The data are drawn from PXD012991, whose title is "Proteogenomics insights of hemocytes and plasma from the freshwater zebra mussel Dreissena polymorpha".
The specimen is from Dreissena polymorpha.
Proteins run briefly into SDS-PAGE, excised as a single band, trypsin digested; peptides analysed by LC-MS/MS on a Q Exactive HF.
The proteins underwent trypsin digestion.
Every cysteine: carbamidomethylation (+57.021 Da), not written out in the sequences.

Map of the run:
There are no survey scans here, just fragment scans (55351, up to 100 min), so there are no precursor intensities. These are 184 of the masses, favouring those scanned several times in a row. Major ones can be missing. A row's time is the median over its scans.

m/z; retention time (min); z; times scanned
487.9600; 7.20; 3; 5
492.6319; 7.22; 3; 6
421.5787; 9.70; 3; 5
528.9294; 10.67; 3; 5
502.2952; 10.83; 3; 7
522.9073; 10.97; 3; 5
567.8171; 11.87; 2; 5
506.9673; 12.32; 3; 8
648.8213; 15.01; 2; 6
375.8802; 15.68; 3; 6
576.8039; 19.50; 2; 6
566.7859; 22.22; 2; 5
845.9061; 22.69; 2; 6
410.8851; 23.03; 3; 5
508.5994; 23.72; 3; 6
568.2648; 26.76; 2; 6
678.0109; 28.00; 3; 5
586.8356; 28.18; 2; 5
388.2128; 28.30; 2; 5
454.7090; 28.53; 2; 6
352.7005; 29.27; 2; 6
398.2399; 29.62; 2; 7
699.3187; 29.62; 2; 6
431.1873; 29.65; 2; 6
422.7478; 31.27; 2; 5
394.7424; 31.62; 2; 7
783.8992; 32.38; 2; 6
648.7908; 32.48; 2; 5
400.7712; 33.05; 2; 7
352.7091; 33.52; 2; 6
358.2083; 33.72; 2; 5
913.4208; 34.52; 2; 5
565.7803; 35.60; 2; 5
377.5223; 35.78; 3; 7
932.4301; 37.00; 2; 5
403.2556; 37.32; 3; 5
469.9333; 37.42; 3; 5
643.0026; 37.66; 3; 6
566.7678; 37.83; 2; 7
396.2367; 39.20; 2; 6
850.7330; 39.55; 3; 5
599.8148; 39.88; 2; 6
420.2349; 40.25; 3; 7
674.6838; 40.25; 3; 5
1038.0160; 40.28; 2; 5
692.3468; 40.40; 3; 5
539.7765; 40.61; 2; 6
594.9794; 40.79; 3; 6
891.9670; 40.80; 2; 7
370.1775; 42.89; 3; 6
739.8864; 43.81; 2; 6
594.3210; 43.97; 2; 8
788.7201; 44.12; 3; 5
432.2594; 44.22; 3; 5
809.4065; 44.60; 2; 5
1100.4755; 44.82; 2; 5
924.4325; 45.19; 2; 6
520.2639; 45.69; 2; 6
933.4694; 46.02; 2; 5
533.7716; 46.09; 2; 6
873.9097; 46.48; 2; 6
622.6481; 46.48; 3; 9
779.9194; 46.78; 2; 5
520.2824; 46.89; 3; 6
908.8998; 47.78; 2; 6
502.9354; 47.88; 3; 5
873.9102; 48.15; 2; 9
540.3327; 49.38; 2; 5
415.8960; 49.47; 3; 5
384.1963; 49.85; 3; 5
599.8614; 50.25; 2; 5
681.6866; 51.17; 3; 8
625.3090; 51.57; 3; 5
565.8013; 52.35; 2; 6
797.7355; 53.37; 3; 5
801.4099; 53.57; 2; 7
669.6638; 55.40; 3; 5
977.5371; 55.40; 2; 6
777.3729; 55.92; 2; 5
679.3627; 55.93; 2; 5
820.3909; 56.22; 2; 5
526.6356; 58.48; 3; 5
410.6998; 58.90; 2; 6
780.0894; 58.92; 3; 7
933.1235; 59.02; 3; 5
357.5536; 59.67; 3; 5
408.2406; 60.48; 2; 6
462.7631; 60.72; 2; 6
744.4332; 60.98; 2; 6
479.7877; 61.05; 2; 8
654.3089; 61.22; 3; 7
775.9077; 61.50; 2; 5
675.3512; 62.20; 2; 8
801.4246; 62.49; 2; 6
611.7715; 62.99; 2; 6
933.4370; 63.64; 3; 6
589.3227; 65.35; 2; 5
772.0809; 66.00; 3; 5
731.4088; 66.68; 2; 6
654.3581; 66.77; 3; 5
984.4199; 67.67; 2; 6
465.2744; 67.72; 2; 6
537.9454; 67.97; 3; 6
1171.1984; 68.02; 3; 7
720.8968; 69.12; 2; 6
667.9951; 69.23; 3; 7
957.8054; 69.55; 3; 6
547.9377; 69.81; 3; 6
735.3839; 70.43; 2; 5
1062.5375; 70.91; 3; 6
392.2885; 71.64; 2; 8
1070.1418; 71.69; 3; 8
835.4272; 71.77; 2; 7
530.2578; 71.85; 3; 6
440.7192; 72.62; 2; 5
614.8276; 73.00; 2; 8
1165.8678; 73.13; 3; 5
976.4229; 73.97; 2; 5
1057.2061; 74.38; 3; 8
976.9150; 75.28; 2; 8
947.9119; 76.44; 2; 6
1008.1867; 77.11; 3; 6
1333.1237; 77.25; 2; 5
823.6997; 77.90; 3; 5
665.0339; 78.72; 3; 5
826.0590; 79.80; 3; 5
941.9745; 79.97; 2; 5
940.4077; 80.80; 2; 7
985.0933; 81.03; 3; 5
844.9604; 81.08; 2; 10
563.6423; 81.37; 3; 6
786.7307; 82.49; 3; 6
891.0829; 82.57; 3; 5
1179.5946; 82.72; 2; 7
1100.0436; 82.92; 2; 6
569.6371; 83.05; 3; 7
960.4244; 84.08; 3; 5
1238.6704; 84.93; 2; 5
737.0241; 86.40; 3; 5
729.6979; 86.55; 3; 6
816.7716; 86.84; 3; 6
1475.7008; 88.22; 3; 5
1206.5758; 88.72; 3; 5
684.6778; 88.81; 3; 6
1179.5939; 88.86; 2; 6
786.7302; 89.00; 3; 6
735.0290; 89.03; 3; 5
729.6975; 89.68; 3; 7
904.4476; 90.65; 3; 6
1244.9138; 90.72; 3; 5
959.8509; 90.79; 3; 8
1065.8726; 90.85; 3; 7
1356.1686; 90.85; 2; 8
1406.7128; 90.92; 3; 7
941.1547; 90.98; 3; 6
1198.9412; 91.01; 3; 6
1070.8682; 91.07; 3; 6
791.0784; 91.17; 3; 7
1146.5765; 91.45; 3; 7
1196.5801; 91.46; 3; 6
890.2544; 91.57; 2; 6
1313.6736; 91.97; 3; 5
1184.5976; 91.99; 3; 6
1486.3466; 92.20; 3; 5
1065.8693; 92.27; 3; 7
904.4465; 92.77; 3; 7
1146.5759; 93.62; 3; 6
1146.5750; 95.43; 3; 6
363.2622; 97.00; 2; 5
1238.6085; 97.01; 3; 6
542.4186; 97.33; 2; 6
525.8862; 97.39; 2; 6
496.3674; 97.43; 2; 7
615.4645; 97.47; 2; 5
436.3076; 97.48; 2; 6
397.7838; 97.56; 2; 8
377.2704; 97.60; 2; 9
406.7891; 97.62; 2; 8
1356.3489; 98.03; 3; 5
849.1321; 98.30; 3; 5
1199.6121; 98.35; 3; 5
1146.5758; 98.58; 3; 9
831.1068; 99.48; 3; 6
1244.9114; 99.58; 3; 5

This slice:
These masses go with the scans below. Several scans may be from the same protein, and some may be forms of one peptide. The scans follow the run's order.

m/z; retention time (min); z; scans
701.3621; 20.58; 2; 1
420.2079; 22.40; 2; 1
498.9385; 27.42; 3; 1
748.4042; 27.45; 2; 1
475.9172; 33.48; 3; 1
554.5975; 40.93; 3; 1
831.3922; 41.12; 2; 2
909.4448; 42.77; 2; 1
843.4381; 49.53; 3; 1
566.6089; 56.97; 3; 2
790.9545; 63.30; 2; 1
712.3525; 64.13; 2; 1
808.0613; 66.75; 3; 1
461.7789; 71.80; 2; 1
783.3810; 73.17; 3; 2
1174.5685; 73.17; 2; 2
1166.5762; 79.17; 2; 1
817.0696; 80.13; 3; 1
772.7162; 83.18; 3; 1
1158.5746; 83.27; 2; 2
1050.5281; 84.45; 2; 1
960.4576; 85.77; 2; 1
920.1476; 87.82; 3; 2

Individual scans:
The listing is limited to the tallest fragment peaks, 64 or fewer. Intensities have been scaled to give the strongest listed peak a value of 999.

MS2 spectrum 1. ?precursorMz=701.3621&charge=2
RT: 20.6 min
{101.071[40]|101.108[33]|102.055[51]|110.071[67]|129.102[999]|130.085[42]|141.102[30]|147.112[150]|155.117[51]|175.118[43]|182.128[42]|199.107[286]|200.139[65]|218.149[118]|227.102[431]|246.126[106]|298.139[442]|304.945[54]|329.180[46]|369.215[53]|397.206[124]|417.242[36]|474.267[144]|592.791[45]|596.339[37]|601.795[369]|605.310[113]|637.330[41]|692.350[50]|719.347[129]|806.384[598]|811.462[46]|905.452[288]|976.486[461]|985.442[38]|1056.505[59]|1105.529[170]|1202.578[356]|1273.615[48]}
Fragment assignments: 101.071 (imm(Q)) | 101.108 (a1+) | 102.055 (imm(E)) | 129.102 (y1-H2O+) | 130.085 (y1-NH3+) | 147.112 (y1+) | 182.128 (b2-H2O+) | 199.107 (int. PE-CO) | 200.139 (b2+) | 218.149 (y2+) | 227.102 (int. PE) | 298.139 (int. APE) | 329.180 (y3-NH3+) | 397.206 (int. PEAV) | 417.242 (y4+) | 474.267 (y5+) | 592.791 (b12++) | 596.339 (b6+) | 601.795 (y12++) | 605.310 (y6+) | 692.350 (precursor-H2O++) | 719.347 (y7+) | 806.384 (y8+) | 905.452 (y9+) | 976.486 (y10+) | 1056.505 (b11+) | 1105.529 (y11+) | 1202.578 (y12+) | 1273.615 (y13+)
Hits: {"KAPEAVSNMGAQAK": "very strong"}

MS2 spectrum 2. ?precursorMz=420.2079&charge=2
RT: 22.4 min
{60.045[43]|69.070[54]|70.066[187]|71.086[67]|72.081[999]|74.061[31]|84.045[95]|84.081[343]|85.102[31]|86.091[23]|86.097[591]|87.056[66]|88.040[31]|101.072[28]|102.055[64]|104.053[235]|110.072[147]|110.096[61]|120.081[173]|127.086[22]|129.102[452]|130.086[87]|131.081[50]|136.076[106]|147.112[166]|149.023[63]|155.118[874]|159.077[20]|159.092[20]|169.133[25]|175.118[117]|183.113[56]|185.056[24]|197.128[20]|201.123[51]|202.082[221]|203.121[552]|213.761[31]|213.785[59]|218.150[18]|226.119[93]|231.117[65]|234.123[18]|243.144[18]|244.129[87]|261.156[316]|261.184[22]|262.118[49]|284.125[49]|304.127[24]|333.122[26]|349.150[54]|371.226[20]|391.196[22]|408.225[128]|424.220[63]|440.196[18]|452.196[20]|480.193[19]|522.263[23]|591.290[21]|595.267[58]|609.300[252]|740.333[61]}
Fragment assignments: 60.045 (imm(S)) | 72.081 (imm(V)) | 84.081 (imm(K-NH3)) | 87.056 (imm(N)) | 104.053 (imm(M)) | 120.081 (imm(F)) | 129.102 (y1-H2O+) | 130.086 (y1-NH3+) | 147.112 (y1+) | 202.082 (int. SN) | 203.121 (a2+) | 231.117 (b2+) | 234.123 (int. NF-CO) | 243.144 (y2-H2O+) | 244.129 (y2-NH3+) | 261.156 (y2+) | 262.118 (int. NF) | 333.122 (int. MSN) | 349.150 (int. SNF) | 391.196 (y3-NH3+) | 408.225 (y3+) | 480.193 (int. MSNF) | 522.263 (y4+) | 591.290 (y5-H2O+) | 609.300 (y5+) | 740.333 (y6+)
Hits: {"VMSNFNK": "very strong"}

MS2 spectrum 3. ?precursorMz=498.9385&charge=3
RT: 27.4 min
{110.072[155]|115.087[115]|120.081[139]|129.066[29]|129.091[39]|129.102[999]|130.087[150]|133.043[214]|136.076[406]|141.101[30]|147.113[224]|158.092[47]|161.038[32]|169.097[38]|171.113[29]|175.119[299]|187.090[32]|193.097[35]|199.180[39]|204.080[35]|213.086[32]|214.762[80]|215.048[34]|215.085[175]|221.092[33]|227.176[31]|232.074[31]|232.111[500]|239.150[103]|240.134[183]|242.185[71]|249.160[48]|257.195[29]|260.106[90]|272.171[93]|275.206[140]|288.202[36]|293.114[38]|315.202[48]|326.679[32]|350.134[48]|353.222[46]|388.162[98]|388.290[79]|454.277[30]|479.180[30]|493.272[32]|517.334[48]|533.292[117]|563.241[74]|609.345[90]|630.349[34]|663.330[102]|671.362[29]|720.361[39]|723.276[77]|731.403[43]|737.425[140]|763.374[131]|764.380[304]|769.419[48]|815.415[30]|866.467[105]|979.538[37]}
Fragment assignments: 129.102 (y1-H2O+) | 130.087 (y1-NH3+) | 133.043 (a1+) | 136.076 (imm(Y)) | 147.113 (y1+) | 232.111 (a2+) | 257.195 (y2-H2O+) | 260.106 (b2+) | 275.206 (y2+) | 350.134 (int. EGY) | 388.162 (b3+) | 388.290 (y3+) | 479.180 (int. EGYE) | 493.272 (precursor-NH3+++) | 517.334 (y4+) | 609.345 (y10-H2O++) | 737.425 (y6+) | 815.415 (b7+) | 866.467 (y7+) | 979.538 (y8+)
Hits: {"CVQKLEGYEIKK": "very strong"}

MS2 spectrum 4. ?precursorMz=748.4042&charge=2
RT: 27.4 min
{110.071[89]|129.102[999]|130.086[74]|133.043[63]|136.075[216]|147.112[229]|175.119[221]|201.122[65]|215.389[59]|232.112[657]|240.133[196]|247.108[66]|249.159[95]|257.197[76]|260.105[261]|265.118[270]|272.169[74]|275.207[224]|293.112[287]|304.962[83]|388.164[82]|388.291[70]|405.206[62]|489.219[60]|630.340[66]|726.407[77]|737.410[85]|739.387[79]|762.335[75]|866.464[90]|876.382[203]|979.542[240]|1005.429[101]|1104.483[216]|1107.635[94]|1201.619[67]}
Fragment assignments: 129.102 (y1-H2O+) | 130.086 (y1-NH3+) | 133.043 (a1+) | 136.075 (imm(Y)) | 147.112 (y1+) | 232.112 (a2+) | 257.197 (y2-H2O+) | 260.105 (b2+) | 265.118 (int. YE-CO) | 275.207 (y2+) | 293.112 (int. YE) | 388.164 (b3+) | 388.291 (y3+) | 737.410 (y6+) | 739.387 (precursor-NH3++) | 866.464 (y7+) | 979.542 (y8+) | 1107.635 (y9+)
Hits: {"CVQKLEGYEIKK at M+1": "very strong"}

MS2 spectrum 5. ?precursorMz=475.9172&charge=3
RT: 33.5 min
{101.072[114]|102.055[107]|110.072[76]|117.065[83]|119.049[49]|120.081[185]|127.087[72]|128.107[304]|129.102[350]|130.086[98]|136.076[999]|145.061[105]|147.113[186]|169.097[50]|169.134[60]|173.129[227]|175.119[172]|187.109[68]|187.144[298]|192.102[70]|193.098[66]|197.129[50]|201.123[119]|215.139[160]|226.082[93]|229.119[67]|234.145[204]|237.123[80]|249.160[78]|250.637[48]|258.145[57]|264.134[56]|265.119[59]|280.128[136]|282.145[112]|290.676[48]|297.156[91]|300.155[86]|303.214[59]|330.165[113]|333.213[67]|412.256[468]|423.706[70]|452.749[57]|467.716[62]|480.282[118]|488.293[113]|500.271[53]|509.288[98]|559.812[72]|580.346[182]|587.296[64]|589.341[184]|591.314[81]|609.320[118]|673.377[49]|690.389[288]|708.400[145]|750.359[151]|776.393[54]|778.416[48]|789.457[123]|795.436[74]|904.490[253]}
Fragment assignments: 101.072 (imm(Q)) | 117.065 (a2+) | 129.102 (y1-H2O+) | 130.086 (y1-NH3+) | 136.076 (imm(Y)) | 145.061 (b2+) | 147.113 (y1+) | 280.128 (a3+) | 303.214 (y2+) | 330.165 (int. TLD) | 452.749 (y8++) | 488.293 (y4+) | 509.288 (y9++) | 559.812 (y10++) | 589.341 (y5+) | 690.389 (y6+) | 789.457 (y7+) | 904.490 (y8+)
Hits: {"SGYTLDVTTGQRK": "very strong"}

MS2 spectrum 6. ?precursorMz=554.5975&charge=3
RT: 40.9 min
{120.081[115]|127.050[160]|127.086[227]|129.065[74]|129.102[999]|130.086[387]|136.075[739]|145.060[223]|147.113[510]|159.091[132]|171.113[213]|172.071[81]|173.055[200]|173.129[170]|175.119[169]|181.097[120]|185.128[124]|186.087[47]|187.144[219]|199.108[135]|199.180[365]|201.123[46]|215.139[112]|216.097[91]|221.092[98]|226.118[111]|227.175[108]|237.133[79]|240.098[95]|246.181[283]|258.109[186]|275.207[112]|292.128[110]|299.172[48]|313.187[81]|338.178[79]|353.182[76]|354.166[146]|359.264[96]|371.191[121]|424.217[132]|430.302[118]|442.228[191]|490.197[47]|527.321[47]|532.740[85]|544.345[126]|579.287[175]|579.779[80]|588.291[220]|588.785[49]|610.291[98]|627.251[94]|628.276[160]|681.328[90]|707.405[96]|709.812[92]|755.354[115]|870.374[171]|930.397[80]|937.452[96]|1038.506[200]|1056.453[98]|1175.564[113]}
Fragment assignments: 129.102 (y1-H2O+) | 130.086 (y1-NH3+) | 136.075 (imm(Y)) | 145.060 (a2+) | 147.113 (y1+) | 173.055 (b2+) | 246.181 (y2+) | 299.172 (int. NAL) | 338.178 (int. TVH) | 359.264 (y3+) | 430.302 (y4+) | 527.321 (y5-NH3+) | 544.345 (y5+) | 579.287 (y10-H2O++) | 579.779 (y10-NH3++) | 588.291 (y10++) | 707.405 (y6+) | 937.452 (y8+) | 1038.506 (y9+) | 1175.564 (y10+)
Hits: {"DGNTVHTDDYNALVK": "very strong"}

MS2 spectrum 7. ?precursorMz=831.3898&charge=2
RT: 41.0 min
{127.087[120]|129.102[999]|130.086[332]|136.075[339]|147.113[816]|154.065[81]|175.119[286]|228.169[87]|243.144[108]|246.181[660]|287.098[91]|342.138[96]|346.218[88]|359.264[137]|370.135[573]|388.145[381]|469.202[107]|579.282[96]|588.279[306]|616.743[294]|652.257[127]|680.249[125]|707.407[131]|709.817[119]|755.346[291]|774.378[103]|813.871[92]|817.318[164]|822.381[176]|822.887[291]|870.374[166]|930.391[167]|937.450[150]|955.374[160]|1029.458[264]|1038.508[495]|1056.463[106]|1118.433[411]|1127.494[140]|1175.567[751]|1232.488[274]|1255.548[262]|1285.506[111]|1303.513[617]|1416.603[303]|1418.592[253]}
The same neutral mass as scan 6, at another charge and at about the same time. The peaks in common include scan 6's y1+, y2+, y3+, y6+, y8+, y9+, y10+ and y10++.
Fragment assignments: 129.102 (y1-H2O+) | 130.086 (y1-NH3+) | 136.075 (imm(Y)) | 147.113 (y1+) | 228.169 (y2-H2O+) | 246.181 (y2+) | 287.098 (b3+) | 359.264 (y3+) | 370.135 (b4-H2O+) | 388.145 (b4+) | 469.202 (b5-H2O+) | 579.282 (y10-H2O++) | 588.279 (y10++) | 616.743 (b11++) | 652.257 (b12++) | 707.407 (y6+) | 822.381 (precursor-H2O++) | 822.887 (precursor-H2O++ isotope) | 937.450 (y8+) | 955.374 (b9+) | 1038.508 (y9+) | 1118.433 (b10+) | 1175.567 (y10+) | 1232.488 (b11+) | 1285.506 (b12-H2O+) | 1303.513 (b12+) | 1416.603 (b13+)
Hits: {"DGNTVHTDDYNALVK": "very strong"}

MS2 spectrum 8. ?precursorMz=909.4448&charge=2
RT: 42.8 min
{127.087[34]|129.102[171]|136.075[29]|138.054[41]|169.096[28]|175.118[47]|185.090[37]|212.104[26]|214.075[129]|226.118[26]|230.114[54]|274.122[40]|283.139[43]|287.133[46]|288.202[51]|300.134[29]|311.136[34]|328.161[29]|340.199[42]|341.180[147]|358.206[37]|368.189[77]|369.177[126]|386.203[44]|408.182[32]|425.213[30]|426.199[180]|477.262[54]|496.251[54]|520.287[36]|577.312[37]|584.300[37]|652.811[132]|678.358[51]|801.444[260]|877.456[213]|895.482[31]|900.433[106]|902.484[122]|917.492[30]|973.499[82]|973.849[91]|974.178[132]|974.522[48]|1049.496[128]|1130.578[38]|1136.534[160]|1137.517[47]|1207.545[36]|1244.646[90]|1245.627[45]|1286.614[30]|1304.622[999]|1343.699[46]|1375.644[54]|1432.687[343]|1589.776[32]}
Fragment assignments: 169.096 (int. AP) | 175.118 (y1+) | 212.104 (b2-H2O+) | 226.118 (int. GAP) | 230.114 (b2+) | 287.133 (b3+) | 358.206 (a4+) | 368.189 (b4-H2O+) | 369.177 (b4-NH3+) | 386.203 (b4+) | 425.213 (b5-H2O+) | 426.199 (b5-NH3+) | 496.251 (b6-H2O+) | 520.287 (y4+) | 577.312 (y5+) | 652.811 (y13++) | 678.358 (y6+) | 877.456 (y8+) | 900.433 (precursor-H2O++) | 1049.496 (y10+) | 1136.534 (y11+) | 1286.614 (y13-H2O+) | 1304.622 (y13+) | 1375.644 (y14+) | 1432.687 (y15+)
Hits: {"QTGVGAPASGDAQTGPFTR": "very strong"}

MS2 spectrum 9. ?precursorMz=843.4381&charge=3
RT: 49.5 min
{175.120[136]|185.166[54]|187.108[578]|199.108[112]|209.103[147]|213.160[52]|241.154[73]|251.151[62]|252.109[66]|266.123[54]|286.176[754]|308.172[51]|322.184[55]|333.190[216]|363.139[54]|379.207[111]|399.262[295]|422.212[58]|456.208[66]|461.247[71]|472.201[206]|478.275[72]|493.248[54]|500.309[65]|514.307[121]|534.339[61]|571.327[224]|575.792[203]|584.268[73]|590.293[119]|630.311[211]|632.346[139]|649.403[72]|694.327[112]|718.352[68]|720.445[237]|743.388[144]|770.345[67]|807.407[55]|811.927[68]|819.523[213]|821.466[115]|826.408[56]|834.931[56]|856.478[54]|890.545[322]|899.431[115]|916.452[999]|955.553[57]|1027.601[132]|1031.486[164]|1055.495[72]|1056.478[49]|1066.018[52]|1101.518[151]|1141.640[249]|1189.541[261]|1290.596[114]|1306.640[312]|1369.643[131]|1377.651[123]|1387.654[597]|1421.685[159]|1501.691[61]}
Fragment assignments: 185.166 (int. VI-CO) | 187.108 (b2+) | 199.108 (int. PT) | 209.103 (int. HA) | 213.160 (int. VI) | 251.151 (int. LH) | 252.109 (int. HN) | 286.176 (b3+) | 308.172 (int. HAV) | 333.190 (y2+) | 379.207 (int. HAVA) | 399.262 (b4+) | 422.212 (int. VAHN) | 456.208 (int. PTQE) | 461.247 (y3+) | 472.201 (int. PTGTD) | 514.307 (b10++) | 571.327 (b11++) | 584.268 (int. PTQEQ) | 590.293 (y4+) | 649.403 (b6+) | 694.327 (y12++) | 718.352 (y5+) | 720.445 (b7+) | 770.345 (int. PTQEQW) | 890.545 (b9+) | 899.431 (y7-NH3+) | 916.452 (y7+) | 1027.601 (b10+) | 1031.486 (y8+) | 1141.640 (b11+) | 1189.541 (y10+) | 1290.596 (y11+) | 1369.643 (y12-H2O+) | 1387.654 (y12+) | 1501.691 (y13+)
Hits: {"SVVILHAVAHNPTGTDPTQEQWK": "very strong"}

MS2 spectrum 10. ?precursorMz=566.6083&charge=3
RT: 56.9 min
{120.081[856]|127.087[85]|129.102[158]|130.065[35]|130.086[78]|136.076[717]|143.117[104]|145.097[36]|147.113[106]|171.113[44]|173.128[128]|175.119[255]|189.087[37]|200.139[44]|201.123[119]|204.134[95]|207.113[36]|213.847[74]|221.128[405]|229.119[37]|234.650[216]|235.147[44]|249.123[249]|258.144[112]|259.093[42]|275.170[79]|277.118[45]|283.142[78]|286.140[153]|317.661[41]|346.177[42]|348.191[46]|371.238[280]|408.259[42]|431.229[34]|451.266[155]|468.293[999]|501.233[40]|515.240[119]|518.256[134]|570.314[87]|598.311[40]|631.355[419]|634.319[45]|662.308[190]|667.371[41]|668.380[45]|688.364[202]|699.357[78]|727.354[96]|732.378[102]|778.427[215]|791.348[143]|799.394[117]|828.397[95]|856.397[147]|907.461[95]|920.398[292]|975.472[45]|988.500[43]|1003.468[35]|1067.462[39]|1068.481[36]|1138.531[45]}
Fragment assignments: 120.081 (imm(F)) | 136.076 (imm(Y)) | 175.119 (y1+) | 234.650 (y4++) | 249.123 (int. FE-CO) | 259.093 (int. EE) | 277.118 (int. FE) | 371.238 (y3+) | 451.266 (y4-NH3+) | 468.293 (y4+) | 515.240 (b5+) | 598.311 (b6-CH4SO+) | 631.355 (y5+) | 662.308 (b6+) | 727.354 (b7-CH4SO+) | 778.427 (y6+) | 791.348 (b7+) | 856.397 (b8-CH4SO+) | 907.461 (y7+) | 920.398 (b8+) | 1003.468 (b9-CH4SO+) | 1067.462 (b9+)
Hits: {"M(+15.99)RGPGFEEFYPPVR": "very strong"}

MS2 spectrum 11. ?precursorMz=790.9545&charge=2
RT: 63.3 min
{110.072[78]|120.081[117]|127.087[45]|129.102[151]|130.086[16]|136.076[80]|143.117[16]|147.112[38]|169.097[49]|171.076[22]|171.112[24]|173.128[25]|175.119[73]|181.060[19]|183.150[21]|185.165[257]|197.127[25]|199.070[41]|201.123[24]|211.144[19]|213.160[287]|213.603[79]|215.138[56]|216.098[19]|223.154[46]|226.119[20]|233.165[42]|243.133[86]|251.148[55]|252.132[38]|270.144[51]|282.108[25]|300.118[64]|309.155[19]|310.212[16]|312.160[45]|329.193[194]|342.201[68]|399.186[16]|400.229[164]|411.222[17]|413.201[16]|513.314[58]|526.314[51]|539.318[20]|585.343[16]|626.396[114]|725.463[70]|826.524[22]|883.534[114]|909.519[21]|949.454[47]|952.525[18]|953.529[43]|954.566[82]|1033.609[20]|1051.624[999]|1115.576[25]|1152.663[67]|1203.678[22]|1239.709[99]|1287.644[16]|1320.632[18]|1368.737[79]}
Fragment assignments: 169.097 (int. PA) | 173.128 (int. TV-CO) | 175.119 (y1+) | 185.165 (a2+) | 201.123 (int. TV) | 213.160 (b2+) | 215.138 (int. LE-CO) | 226.119 (int. PAG) | 243.133 (int. LE) | 252.132 (int. TPA-H2O) | 270.144 (int. TPA) | 329.193 (y3+) | 342.201 (b3+) | 400.229 (y4+) | 411.222 (b4-H2O+) | 513.314 (y5+) | 526.314 (y11++) | 539.318 (int. PAGTVL) | 626.396 (y6+) | 725.463 (y7+) | 883.534 (y9+) | 954.566 (y10+) | 1033.609 (y11-H2O+) | 1051.624 (y11+) | 1152.663 (y12+) | 1239.709 (y13+) | 1368.737 (y14+)
Hits: {"VLESTPAGTVLLAPGR": "very strong"}

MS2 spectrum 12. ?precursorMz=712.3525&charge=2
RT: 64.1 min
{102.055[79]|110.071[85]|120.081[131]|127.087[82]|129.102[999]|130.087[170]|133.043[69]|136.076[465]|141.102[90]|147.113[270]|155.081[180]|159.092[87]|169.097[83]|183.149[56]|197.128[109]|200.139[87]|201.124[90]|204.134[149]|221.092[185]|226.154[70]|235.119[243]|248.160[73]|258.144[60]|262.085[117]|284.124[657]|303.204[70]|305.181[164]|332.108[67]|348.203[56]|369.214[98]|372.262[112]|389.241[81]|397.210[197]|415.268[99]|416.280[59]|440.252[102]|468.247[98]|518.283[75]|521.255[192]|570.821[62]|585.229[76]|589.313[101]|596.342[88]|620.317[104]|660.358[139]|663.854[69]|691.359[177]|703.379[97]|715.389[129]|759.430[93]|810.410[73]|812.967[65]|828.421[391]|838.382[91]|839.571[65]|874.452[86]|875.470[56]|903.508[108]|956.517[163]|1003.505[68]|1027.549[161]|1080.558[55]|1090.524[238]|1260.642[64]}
Fragment assignments: 102.055 (imm(E)) | 129.102 (y1-H2O+) | 130.087 (y1-NH3+) | 136.076 (imm(Y)) | 147.113 (y1+) | 221.092 (b2+) | 258.144 (y2-H2O+) | 332.108 (int. SED) | 389.241 (y3+) | 518.283 (y4+) | 589.313 (y5+) | 660.358 (y6+) | 759.430 (y7+) | 874.452 (y8+) | 1003.505 (y9+) | 1090.524 (y10+) | 1260.642 (y12+)
Hits: {"YGISEDVAAELEK": "very strong"}

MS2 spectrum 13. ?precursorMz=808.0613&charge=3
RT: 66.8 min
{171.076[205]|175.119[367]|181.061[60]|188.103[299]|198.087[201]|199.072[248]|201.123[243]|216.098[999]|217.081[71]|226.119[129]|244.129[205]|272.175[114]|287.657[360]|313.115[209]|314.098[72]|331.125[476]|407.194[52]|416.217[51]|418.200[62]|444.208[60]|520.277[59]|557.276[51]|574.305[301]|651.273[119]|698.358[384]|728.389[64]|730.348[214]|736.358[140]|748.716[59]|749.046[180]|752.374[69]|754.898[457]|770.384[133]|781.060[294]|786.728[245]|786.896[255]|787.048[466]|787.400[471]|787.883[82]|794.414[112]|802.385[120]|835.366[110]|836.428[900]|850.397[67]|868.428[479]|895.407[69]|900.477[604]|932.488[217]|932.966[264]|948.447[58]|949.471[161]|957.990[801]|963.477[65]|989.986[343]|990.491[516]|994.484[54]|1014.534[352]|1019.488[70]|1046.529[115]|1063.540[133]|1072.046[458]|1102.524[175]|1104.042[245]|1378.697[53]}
Fragment assignments: 175.119 (y1+) | 188.103 (a2+) | 198.087 (b2-H2O+) | 199.072 (b2-NH3+) | 216.098 (b2+) | 217.081 (int. TD) | 244.129 (int. DK) | 287.657 (y4++) | 313.115 (b3-H2O+) | 314.098 (b3-NH3+) | 331.125 (b3+) | 407.194 (int. DKY) | 418.200 (y3+) | 444.208 (b4+) | 520.277 (int. IDKY) | 557.276 (y4-NH3+) | 574.305 (y4+) | 698.358 (y11-CH4SO++) | 730.348 (y11++) | 754.898 (y12-CH4SO++) | 786.728 (precursor-CH4SO+++) | 786.896 (y12++) | 787.400 (y12++ isotope) | 802.385 (precursor-NH3+++) | 835.366 (y6-NH3+) | 836.428 (y13-CH4SO++) | 850.397 (b7+) | 868.428 (y13++) | 948.447 (y7-NH3+) | 957.990 (y15-CH4SO++) | 963.477 (b8+) | 989.986 (y15++) | 990.491 (y15++ isotope) | 994.484 (b16-NH3++) | 1014.534 (y16-CH4SO++) | 1019.488 (y8-NH3+) | 1046.529 (y16++) | 1072.046 (y17-CH4SO++) | 1104.042 (y17++)
Hits: {"NTDIDKYIYLM(+15.99)ALYDRNER": "very strong"}

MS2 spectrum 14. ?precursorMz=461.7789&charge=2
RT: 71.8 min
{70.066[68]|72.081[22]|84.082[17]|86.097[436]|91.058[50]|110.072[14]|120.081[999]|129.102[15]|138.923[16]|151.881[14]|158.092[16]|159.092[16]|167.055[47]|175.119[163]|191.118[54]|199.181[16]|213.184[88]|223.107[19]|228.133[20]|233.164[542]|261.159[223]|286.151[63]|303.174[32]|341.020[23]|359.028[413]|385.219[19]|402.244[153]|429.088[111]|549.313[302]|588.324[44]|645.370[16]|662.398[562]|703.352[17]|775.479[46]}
Fragment assignments: 72.081 (imm(V)) | 86.097 (imm(L/I)) | 120.081 (imm(F)) | 158.092 (y1-NH3+) | 175.119 (y1+) | 228.133 (int. VQ) | 233.164 (a2+) | 261.159 (b2+) | 286.151 (y2-NH3+) | 303.174 (y2+) | 385.219 (y3-NH3+) | 402.244 (y3+) | 549.313 (y4+) | 645.370 (y5-NH3+) | 662.398 (y5+) | 775.479 (y6+)
Hits: {"FLLFVQR": "very strong"}

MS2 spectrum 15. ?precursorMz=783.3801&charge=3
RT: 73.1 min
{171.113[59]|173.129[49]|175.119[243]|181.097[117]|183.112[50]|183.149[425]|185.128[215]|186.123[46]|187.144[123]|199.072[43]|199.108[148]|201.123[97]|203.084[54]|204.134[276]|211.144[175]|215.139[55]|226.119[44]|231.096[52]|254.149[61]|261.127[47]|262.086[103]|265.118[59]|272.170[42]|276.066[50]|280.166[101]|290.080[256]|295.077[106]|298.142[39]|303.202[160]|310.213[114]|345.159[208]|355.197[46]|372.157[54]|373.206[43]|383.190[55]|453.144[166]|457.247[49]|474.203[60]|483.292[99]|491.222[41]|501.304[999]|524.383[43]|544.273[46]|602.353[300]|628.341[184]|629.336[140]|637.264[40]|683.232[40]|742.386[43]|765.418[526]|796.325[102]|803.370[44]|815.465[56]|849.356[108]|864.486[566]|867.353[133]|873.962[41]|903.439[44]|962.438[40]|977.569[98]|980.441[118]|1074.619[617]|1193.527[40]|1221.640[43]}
Fragment assignments: 171.113 (int. TP-CO) | 173.129 (int. TV-CO) | 181.097 (int. TP-H2O) | 183.112 (int. TV-H2O) | 183.149 (int. PI-CO) | 185.128 (b2+) | 186.123 (y2-H2O+) | 199.108 (int. TP) | 201.123 (int. TV) | 204.134 (y2+) | 211.144 (int. PI) | 231.096 (int. TE) | 261.127 (int. LM(+15.99)) | 262.086 (int. CE-CO) | 265.118 (int. YT) | 290.080 (int. CE) | 295.077 (int. M(+15.99)M(+15.99)) | 303.202 (y3+) | 310.213 (int. PIV) | 345.159 (b3+) | 355.197 (int. PTVG) | 453.144 (int. CEY) | 457.247 (int. M(+15.99)PIV) | 474.203 (b4+) | 483.292 (y5-H2O+) | 501.304 (y5+) | 602.353 (y6+) | 637.264 (b5+) | 765.418 (y7+) | 864.486 (y8+) | 867.353 (b7+) | 962.438 (b8-H2O+) | 977.569 (y9+) | 980.441 (b8+) | 1074.619 (y10+)
Hits: {"ALCEYTELM(+15.99)M(+15.99)PIVYTPTVGK": "very strong"}

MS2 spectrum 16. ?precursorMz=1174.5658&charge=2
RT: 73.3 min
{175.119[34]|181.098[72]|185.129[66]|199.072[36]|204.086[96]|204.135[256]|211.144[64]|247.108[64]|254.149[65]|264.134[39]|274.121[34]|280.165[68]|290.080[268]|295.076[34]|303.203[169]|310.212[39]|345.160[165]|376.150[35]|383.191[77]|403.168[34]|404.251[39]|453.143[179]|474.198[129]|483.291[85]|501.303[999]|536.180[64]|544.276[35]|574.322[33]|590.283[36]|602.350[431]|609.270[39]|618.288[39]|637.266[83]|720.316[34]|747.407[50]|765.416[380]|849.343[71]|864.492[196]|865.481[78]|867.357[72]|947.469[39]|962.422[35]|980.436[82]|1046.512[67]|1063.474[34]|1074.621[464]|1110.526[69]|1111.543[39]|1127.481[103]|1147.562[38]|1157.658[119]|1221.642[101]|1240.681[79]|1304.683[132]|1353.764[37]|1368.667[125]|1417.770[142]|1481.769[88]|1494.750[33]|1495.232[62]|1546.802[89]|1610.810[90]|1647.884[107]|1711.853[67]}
Same neutral mass as scan 15, at another charge and at about the same time. Shared peaks include that scan's b8+, y2+, y3+, y5+, y6+, y7+, y8+ and y10+.
Fragment assignments: 185.129 (b2+) | 204.135 (y2+) | 211.144 (int. PI) | 274.121 (int. LC) | 290.080 (int. CE) | 295.076 (int. M(+15.99)M(+15.99)) | 303.203 (y3+) | 310.212 (int. PIV) | 345.160 (b3+) | 403.168 (int. LCE) | 404.251 (y4+) | 453.143 (int. CEY) | 474.198 (b4+) | 483.291 (y5-H2O+) | 501.303 (y5+) | 574.322 (int. PIVYT) | 602.350 (y6+) | 609.270 (a5+) | 637.266 (b5+) | 747.407 (y7-H2O+) | 765.416 (y7+) | 849.343 (b7-H2O+) | 864.492 (y8+) | 867.357 (b7+) | 962.422 (b8-H2O+) | 980.436 (b8+) | 1063.474 (b9-CH4SO+) | 1074.621 (y10+) | 1127.481 (b9+) | 1157.658 (y11-CH4SO+) | 1221.642 (y11+) | 1417.770 (y13-CH4SO+) | 1481.769 (y13+) | 1610.810 (y14+) | 1711.853 (y15+)
Hits: {"ALCEYTELM(+15.99)M(+15.99)PIVYTPTVGK": "very strong"}

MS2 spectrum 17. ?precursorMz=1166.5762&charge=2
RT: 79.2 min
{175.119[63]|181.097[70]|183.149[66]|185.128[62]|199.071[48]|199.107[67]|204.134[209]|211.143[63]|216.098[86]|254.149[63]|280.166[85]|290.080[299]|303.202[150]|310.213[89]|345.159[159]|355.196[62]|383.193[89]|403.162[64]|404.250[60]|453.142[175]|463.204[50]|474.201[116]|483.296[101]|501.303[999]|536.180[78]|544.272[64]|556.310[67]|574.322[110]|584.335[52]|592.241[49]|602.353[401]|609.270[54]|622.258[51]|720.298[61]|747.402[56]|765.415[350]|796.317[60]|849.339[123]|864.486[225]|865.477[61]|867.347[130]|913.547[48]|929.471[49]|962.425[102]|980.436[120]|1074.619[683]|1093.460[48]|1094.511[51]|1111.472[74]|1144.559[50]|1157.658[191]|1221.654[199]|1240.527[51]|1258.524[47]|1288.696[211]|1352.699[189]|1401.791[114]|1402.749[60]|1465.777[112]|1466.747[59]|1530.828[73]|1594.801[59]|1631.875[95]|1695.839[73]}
Against scan 16, this peptide measures about 15.98 Da lighter. Shared peaks include scan 16's y3+, y4+, y5+, y6+, y7+, y8+, y10+ and y11+. Moved by the same mass: scan 16's y13+ to 1465.777.
Fragment assignments: 181.097 (int. TP-H2O) | 183.149 (int. PI-CO) | 185.128 (b2+) | 199.107 (int. TP) | 204.134 (y2+) | 211.143 (int. PI) | 290.080 (int. CE) | 303.202 (y3+) | 310.213 (int. PIV) | 345.159 (b3+) | 355.196 (int. PTVG) | 403.162 (int. LCE) | 404.250 (y4+) | 453.142 (int. CEY) | 474.201 (b4+) | 483.296 (y5-H2O+) | 501.303 (y5+) | 574.322 (int. PIVYT) | 584.335 (y6-H2O+) | 602.353 (y6+) | 720.298 (b6-H2O+) | 747.402 (y7-H2O+) | 765.415 (y7+) | 849.339 (b7-H2O+) | 864.486 (y8+) | 867.347 (b7+) | 962.425 (b8-H2O+) | 980.436 (b8+) | 1074.619 (y10+) | 1093.460 (b9-H2O+) | 1111.472 (b9+) | 1157.658 (y11-CH4SO+) | 1221.654 (y11+) | 1258.524 (b10+) | 1288.696 (y12-CH4SO+) | 1352.699 (y12+) | 1465.777 (y13+) | 1530.828 (y14-CH4SO+) | 1631.875 (y15-CH4SO+)
Hits: {"ALCEYTELMM(+15.99)PIVYTPTVGK": "strong"}

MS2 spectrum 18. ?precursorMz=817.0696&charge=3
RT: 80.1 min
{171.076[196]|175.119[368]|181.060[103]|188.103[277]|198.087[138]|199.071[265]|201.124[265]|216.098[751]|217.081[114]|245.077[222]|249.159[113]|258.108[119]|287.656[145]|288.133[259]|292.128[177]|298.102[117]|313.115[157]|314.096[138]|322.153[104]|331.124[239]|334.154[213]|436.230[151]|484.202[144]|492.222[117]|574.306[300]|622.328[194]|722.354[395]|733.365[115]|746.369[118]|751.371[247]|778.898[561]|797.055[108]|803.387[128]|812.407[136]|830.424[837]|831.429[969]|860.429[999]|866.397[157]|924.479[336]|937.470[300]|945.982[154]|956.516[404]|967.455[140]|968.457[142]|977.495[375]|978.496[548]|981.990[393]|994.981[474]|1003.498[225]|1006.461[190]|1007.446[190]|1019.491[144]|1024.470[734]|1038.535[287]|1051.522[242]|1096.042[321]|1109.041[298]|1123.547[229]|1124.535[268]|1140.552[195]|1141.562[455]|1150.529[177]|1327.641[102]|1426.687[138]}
Relative to scan 13, the neutral mass is about 27.02 Da heavier. Shared peaks include scan 13's b2+, b3+, y1+, y4+ and y4++. Shifted by that mass, divided by the ion's charge: that scan's y15++ to 1003.498.
Fragment assignments: 175.119 (y1+) | 188.103 (a2+) | 198.087 (b2-H2O+) | 199.071 (b2-NH3+) | 216.098 (b2+) | 287.656 (y4++) | 313.115 (b3-H2O+) | 314.096 (b3-NH3+) | 331.124 (b3+) | 574.306 (y4+) | 722.354 (y11++) | 778.898 (y12++) | 860.429 (y13++) | 937.470 (y14-NH3++) | 945.982 (y14++) | 994.981 (y15-NH3++) | 1003.498 (y15++) | 1019.491 (y8-NH3+) | 1051.522 (y16-NH3++) | 1109.041 (y17-NH3++) | 1150.529 (y9-NH3+) | 1426.687 (y11-NH3+)
Hits: {"NTDIDK(+43.01)YIYLMALYDRNER": "strong"}

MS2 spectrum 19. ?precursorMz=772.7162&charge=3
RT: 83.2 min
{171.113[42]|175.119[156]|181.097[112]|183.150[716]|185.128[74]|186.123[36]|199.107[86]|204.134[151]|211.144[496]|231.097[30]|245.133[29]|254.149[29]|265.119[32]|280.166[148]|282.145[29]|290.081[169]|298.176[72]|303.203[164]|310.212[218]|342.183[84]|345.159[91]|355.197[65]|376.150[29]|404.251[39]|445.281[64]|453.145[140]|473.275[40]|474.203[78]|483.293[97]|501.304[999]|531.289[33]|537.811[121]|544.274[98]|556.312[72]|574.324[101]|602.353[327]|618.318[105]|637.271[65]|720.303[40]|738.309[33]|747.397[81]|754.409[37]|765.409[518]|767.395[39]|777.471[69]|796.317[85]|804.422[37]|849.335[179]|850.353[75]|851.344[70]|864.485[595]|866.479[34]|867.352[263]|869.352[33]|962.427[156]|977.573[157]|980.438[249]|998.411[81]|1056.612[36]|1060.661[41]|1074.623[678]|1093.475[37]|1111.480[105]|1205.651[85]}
Compared with scan 17, this peptide measures about 16.01 Da lighter. The peaks in common include scan 17's y2+, y3+, y4+, y5+, y6+, y7+, y8+ and y10+. Shifted by that mass: that scan's y11+ to 1205.651.
Fragment assignments: 171.113 (int. TP-CO) | 181.097 (int. TP-H2O) | 183.150 (int. PI-CO) | 185.128 (b2+) | 186.123 (y2-H2O+) | 199.107 (int. TP) | 204.134 (y2+) | 211.144 (int. PI) | 231.097 (int. TE) | 245.133 (int. LM) | 265.119 (int. YT) | 280.166 (int. PTV-H2O) | 290.081 (int. CE) | 298.176 (int. PTV) | 303.203 (y3+) | 310.212 (int. PIV) | 342.183 (int. MPI) | 345.159 (b3+) | 355.197 (int. PTVG) | 404.251 (y4+) | 453.145 (int. CEY) | 473.275 (int. PIVY) | 474.203 (b4+) | 483.293 (y5-H2O+) | 501.304 (y5+) | 537.811 (y10++) | 574.324 (int. PIVYT) | 602.353 (y6+) | 637.271 (b5+) | 720.303 (b6-H2O+) | 738.309 (b6+) | 747.397 (y7-H2O+) | 765.409 (y7+) | 849.335 (b7-H2O+) | 864.485 (y8+) | 867.352 (b7+) | 962.427 (b8-H2O+) | 977.573 (y9+) | 980.438 (b8+) | 1056.612 (y10-H2O+) | 1074.623 (y10+) | 1093.475 (b9-H2O+) | 1111.480 (b9+) | 1205.651 (y11+)
Hits: {"ALCEYTELMMPIVYTPTVGK": "very strong"}

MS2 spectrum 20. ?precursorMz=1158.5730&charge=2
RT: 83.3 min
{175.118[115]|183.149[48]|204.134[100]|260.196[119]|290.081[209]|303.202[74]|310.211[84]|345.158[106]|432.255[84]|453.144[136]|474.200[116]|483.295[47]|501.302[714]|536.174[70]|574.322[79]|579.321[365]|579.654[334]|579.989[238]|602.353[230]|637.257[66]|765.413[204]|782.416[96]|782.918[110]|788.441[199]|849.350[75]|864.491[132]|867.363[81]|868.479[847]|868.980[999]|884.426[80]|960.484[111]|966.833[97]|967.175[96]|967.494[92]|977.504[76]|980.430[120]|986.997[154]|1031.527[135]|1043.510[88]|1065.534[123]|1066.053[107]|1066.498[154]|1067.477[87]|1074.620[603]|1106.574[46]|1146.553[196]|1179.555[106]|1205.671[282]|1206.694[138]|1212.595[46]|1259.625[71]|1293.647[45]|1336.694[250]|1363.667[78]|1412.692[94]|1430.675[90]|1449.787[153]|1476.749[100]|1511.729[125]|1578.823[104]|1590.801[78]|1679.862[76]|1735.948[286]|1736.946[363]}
Same neutral mass as scan 19, in a different charge state and at about the same time. Shared peaks include that scan's y2+, y3+, y5+, y6+, y7+, y8+, y10+ and y11+.
Fragment assignments: 204.134 (y2+) | 303.202 (y3+) | 310.211 (int. PIV) | 345.158 (b3+) | 453.144 (int. CEY) | 474.200 (b4+) | 483.295 (y5-H2O+) | 501.302 (y5+) | 574.322 (int. PIVYT) | 602.353 (y6+) | 637.257 (b5+) | 765.413 (y7+) | 849.350 (b7-H2O+) | 864.491 (y8+) | 867.363 (b7+) | 977.504 (y17-H2O++) | 980.430 (b8+) | 1066.498 (y18++) | 1074.620 (y10+) | 1205.671 (y11+) | 1336.694 (y12+) | 1449.787 (y13+) | 1578.823 (y14+) | 1679.862 (y15+)
Hits: {"ALCEYTELMMPIVYTPTVGK": "very strong"}

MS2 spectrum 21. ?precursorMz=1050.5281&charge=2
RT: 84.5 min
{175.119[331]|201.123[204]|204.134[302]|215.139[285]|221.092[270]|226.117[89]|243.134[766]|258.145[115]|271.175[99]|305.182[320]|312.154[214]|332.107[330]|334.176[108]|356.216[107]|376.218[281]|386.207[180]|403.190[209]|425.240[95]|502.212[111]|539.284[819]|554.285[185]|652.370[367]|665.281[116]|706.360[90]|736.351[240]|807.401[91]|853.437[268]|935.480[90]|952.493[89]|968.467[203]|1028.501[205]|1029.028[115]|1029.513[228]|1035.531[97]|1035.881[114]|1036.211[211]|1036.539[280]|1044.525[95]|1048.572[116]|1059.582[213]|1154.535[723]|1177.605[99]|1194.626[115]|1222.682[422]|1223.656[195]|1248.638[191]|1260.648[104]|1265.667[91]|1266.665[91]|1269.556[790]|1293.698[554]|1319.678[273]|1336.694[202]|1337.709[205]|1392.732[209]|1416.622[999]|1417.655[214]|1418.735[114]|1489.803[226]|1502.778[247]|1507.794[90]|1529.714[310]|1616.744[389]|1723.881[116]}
Relative to scan 12, the neutral mass is about 676.35 Da heavier. The peaks in common include scan 12's b2+. Shifted by that mass: that scan's y4+ to 1194.626 (y10+ here), y5+ to 1265.667 (y11+ here), y6+ to 1336.694 (y12+ here).
Fragment assignments: 204.134 (y2+) | 221.092 (b2+) | 258.145 (int. GIS) | 305.182 (y3+) | 332.107 (int. SED) | 334.176 (b3+) | 376.218 (y4+) | 403.190 (b4-H2O+) | 539.284 (y5+) | 652.370 (y6+) | 665.281 (b6+) | 935.480 (y8-NH3+) | 952.493 (y8+) | 968.467 (b18-H2O++) | 1048.572 (y9-NH3+) | 1177.605 (y10-NH3+) | 1194.626 (y10+) | 1248.638 (y11-NH3+) | 1265.667 (y11+) | 1266.665 (y11+ isotope) | 1319.678 (y12-NH3+) | 1336.694 (y12+) | 1337.709 (y12+ isotope) | 1418.735 (y13-NH3+)
Hits: {"YGISEDVAAELEK(+43.01)IYATGK": "strong"}

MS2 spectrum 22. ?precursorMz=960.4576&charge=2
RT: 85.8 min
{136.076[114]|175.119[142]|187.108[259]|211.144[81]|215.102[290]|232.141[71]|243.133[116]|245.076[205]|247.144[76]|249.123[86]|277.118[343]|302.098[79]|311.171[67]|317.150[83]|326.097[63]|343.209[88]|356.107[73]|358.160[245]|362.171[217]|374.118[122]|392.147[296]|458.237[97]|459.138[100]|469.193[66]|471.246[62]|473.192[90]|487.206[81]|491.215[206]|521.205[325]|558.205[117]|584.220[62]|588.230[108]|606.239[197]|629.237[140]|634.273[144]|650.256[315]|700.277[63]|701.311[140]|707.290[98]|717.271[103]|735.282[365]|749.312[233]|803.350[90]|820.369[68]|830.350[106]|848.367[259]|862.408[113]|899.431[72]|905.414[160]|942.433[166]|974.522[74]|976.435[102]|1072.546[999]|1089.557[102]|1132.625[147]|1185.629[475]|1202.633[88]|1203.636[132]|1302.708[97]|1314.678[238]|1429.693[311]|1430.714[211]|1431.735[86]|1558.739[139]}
Fragment assignments: 175.119 (y1+) | 187.108 (a2+) | 211.144 (int. IP) | 215.102 (b2+) | 232.141 (y2+) | 243.133 (int. EL) | 245.076 (int. ED) | 247.144 (int. VF) | 249.123 (int. FE-CO) | 277.118 (int. FE) | 356.107 (int. EDE-H2O) | 358.160 (int. DEL) | 362.171 (b3+) | 374.118 (int. EDE) | 392.147 (int. FED) | 471.246 (int. DELI) | 487.206 (int. EDEL) | 491.215 (b4+) | 588.230 (b5-H2O+) | 606.239 (b5+) | 650.256 (y5+) | 707.290 (a6+) | 717.271 (b6-H2O+) | 735.282 (b6+) | 820.369 (a7+) | 830.350 (b7-H2O+) | 848.367 (b7+) | 862.408 (y7+) | 942.433 (y8-NH3+) | 1072.546 (y9+) | 1185.629 (y10+) | 1314.678 (y11+) | 1429.693 (y12+) | 1558.739 (y13+)
Hits: {"DVFEDELIPLVEECGR": "very strong"}

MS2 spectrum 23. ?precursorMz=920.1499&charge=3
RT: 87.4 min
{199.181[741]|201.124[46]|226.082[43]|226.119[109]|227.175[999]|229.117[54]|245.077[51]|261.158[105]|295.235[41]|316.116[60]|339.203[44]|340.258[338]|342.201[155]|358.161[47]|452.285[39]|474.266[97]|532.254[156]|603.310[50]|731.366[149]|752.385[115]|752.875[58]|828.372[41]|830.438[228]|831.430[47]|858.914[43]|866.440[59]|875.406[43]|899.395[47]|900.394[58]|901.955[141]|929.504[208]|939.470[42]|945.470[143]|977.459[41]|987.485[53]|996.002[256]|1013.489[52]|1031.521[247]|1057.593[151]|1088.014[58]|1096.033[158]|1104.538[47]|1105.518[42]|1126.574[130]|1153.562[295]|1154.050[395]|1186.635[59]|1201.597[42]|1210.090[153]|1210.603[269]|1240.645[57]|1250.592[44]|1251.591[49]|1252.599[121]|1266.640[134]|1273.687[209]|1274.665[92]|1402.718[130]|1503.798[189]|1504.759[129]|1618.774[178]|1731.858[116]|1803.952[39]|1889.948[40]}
Fragment assignments: 199.181 (a2+) | 201.124 (int. LD-CO) | 227.175 (b2+) | 229.117 (int. LD) | 245.077 (int. DE) | 316.116 (int. DEA) | 340.258 (b3+) | 342.201 (int. LLD) | 358.161 (int. LDE) | 474.266 (y4+) | 603.310 (y5+) | 731.366 (y6+) | 752.385 (y13++) | 830.438 (y7+) | 866.440 (y15++) | 901.955 (y16++) | 929.504 (y8+) | 945.470 (y17++) | 987.485 (y18-NH3++) | 996.002 (y18++) | 1031.521 (y19++) | 1057.593 (y9+) | 1096.033 (y20++) | 1153.562 (y21++) | 1186.635 (y10+) | 1201.597 (y22-NH3++) | 1210.090 (y22++) | 1266.640 (y23++) | 1273.687 (y11+) | 1402.718 (y12+) | 1618.774 (y14+) | 1731.858 (y15+) | 1889.948 (y17+)
Hits: {"ILLLDEATSALDTESEKVVQEALDR": "very strong"}

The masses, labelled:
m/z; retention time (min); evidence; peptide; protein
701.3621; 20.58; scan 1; KAPEAVSNMGAQAK; RRM domain-containing protein (A0A9D4HZ43)
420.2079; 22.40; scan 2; VMSNFNK; Malic enzyme N-terminal domain-containing protein (A0A9D4CID9)
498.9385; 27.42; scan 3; CVQKLEGYEIKK; RRM domain-containing protein (A0A9D4HZ43)
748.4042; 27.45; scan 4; CVQKLEGYEIKK at M+1; RRM domain-containing protein (A0A9D4HZ43)
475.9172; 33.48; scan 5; SGYTLDVTTGQRK; RRM domain-containing protein (A0A9D4HZ43)
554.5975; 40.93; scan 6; DGNTVHTDDYNALVK; RRM domain-containing protein (A0A9D4HZ43)
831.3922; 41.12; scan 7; DGNTVHTDDYNALVK; RRM domain-containing protein (A0A9D4HZ43)
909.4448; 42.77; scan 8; QTGVGAPASGDAQTGPFTR; Chitinase (A0A9D4DZV5)
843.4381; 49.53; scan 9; SVVILHAVAHNPTGTDPTQEQWK; Aspartate aminotransferase (A0A9D4ESB0)
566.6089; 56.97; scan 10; M(+15.99)RGPGFEEFYPPVR; RRM domain-containing protein (A0A9D4HZ43)
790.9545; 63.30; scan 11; VLESTPAGTVLLAPGR; EMC1 first beta-propeller domain-containing protein (A0A9D4JXJ8)
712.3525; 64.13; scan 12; YGISEDVAAELEK; RRM domain-containing protein (A0A9D4HZ43)
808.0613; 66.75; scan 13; NTDIDKYIYLM(+15.99)ALYDRNER; Malic enzyme N-terminal domain-containing protein (A0A9D4CID9)
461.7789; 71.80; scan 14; FLLFVQR; EMC1 first beta-propeller domain-containing protein (A0A9D4JXJ8)
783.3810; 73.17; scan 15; ALCEYTELM(+15.99)M(+15.99)PIVYTPTVGK; Malic enzyme N-terminal domain-containing protein (A0A9D4CID9)
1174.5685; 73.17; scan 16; ALCEYTELM(+15.99)M(+15.99)PIVYTPTVGK; Malic enzyme N-terminal domain-containing protein (A0A9D4CID9)
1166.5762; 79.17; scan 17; ALCEYTELMM(+15.99)PIVYTPTVGK; Malic enzyme N-terminal domain-containing protein (A0A9D4CID9)
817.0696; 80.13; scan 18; NTDIDK(+43.01)YIYLMALYDRNER; Malic enzyme N-terminal domain-containing protein (A0A9D4CID9)
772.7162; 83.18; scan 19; ALCEYTELMMPIVYTPTVGK; Malic enzyme N-terminal domain-containing protein (A0A9D4CID9)
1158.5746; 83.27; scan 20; ALCEYTELMMPIVYTPTVGK; Malic enzyme N-terminal domain-containing protein (A0A9D4CID9)
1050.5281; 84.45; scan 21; YGISEDVAAELEK(+43.01)IYATGK; RRM domain-containing protein (A0A9D4HZ43)
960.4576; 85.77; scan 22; DVFEDELIPLVEECGR; RRM domain-containing protein (A0A9D4HZ43)
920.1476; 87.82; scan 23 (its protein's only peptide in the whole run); ILLLDEATSALDTESEKVVQEALDR; p-glycoprotein (A0A9D4HA43) (rests on one peptide)

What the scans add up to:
- Scans 1, 3, 4, 5, 6, 7, 10, 12, 21 and 22: 8 peptides of RRM domain-containing protein (DPMN_042834, A0A9D4HZ43). These scans cover residues 17-50, 129-141, 169-184, 216-227, 422-435 and 555-568 of its 636 residues.
- Scans 2, 13, 15, 16, 17, 18, 19 and 20: 3 peptides of Malic enzyme N-terminal domain-containing protein (DPMN_050876, A0A9D4CID9). These scans cover residues 21-27, 29-47 and 52-71 of its 84 residues.
- Scans 11 and 14: 2 peptides of EMC1 first beta-propeller domain-containing protein (DPMN_125826, A0A9D4JXJ8). These scans cover residues 599-614 and 880-886 of its 1142 residues.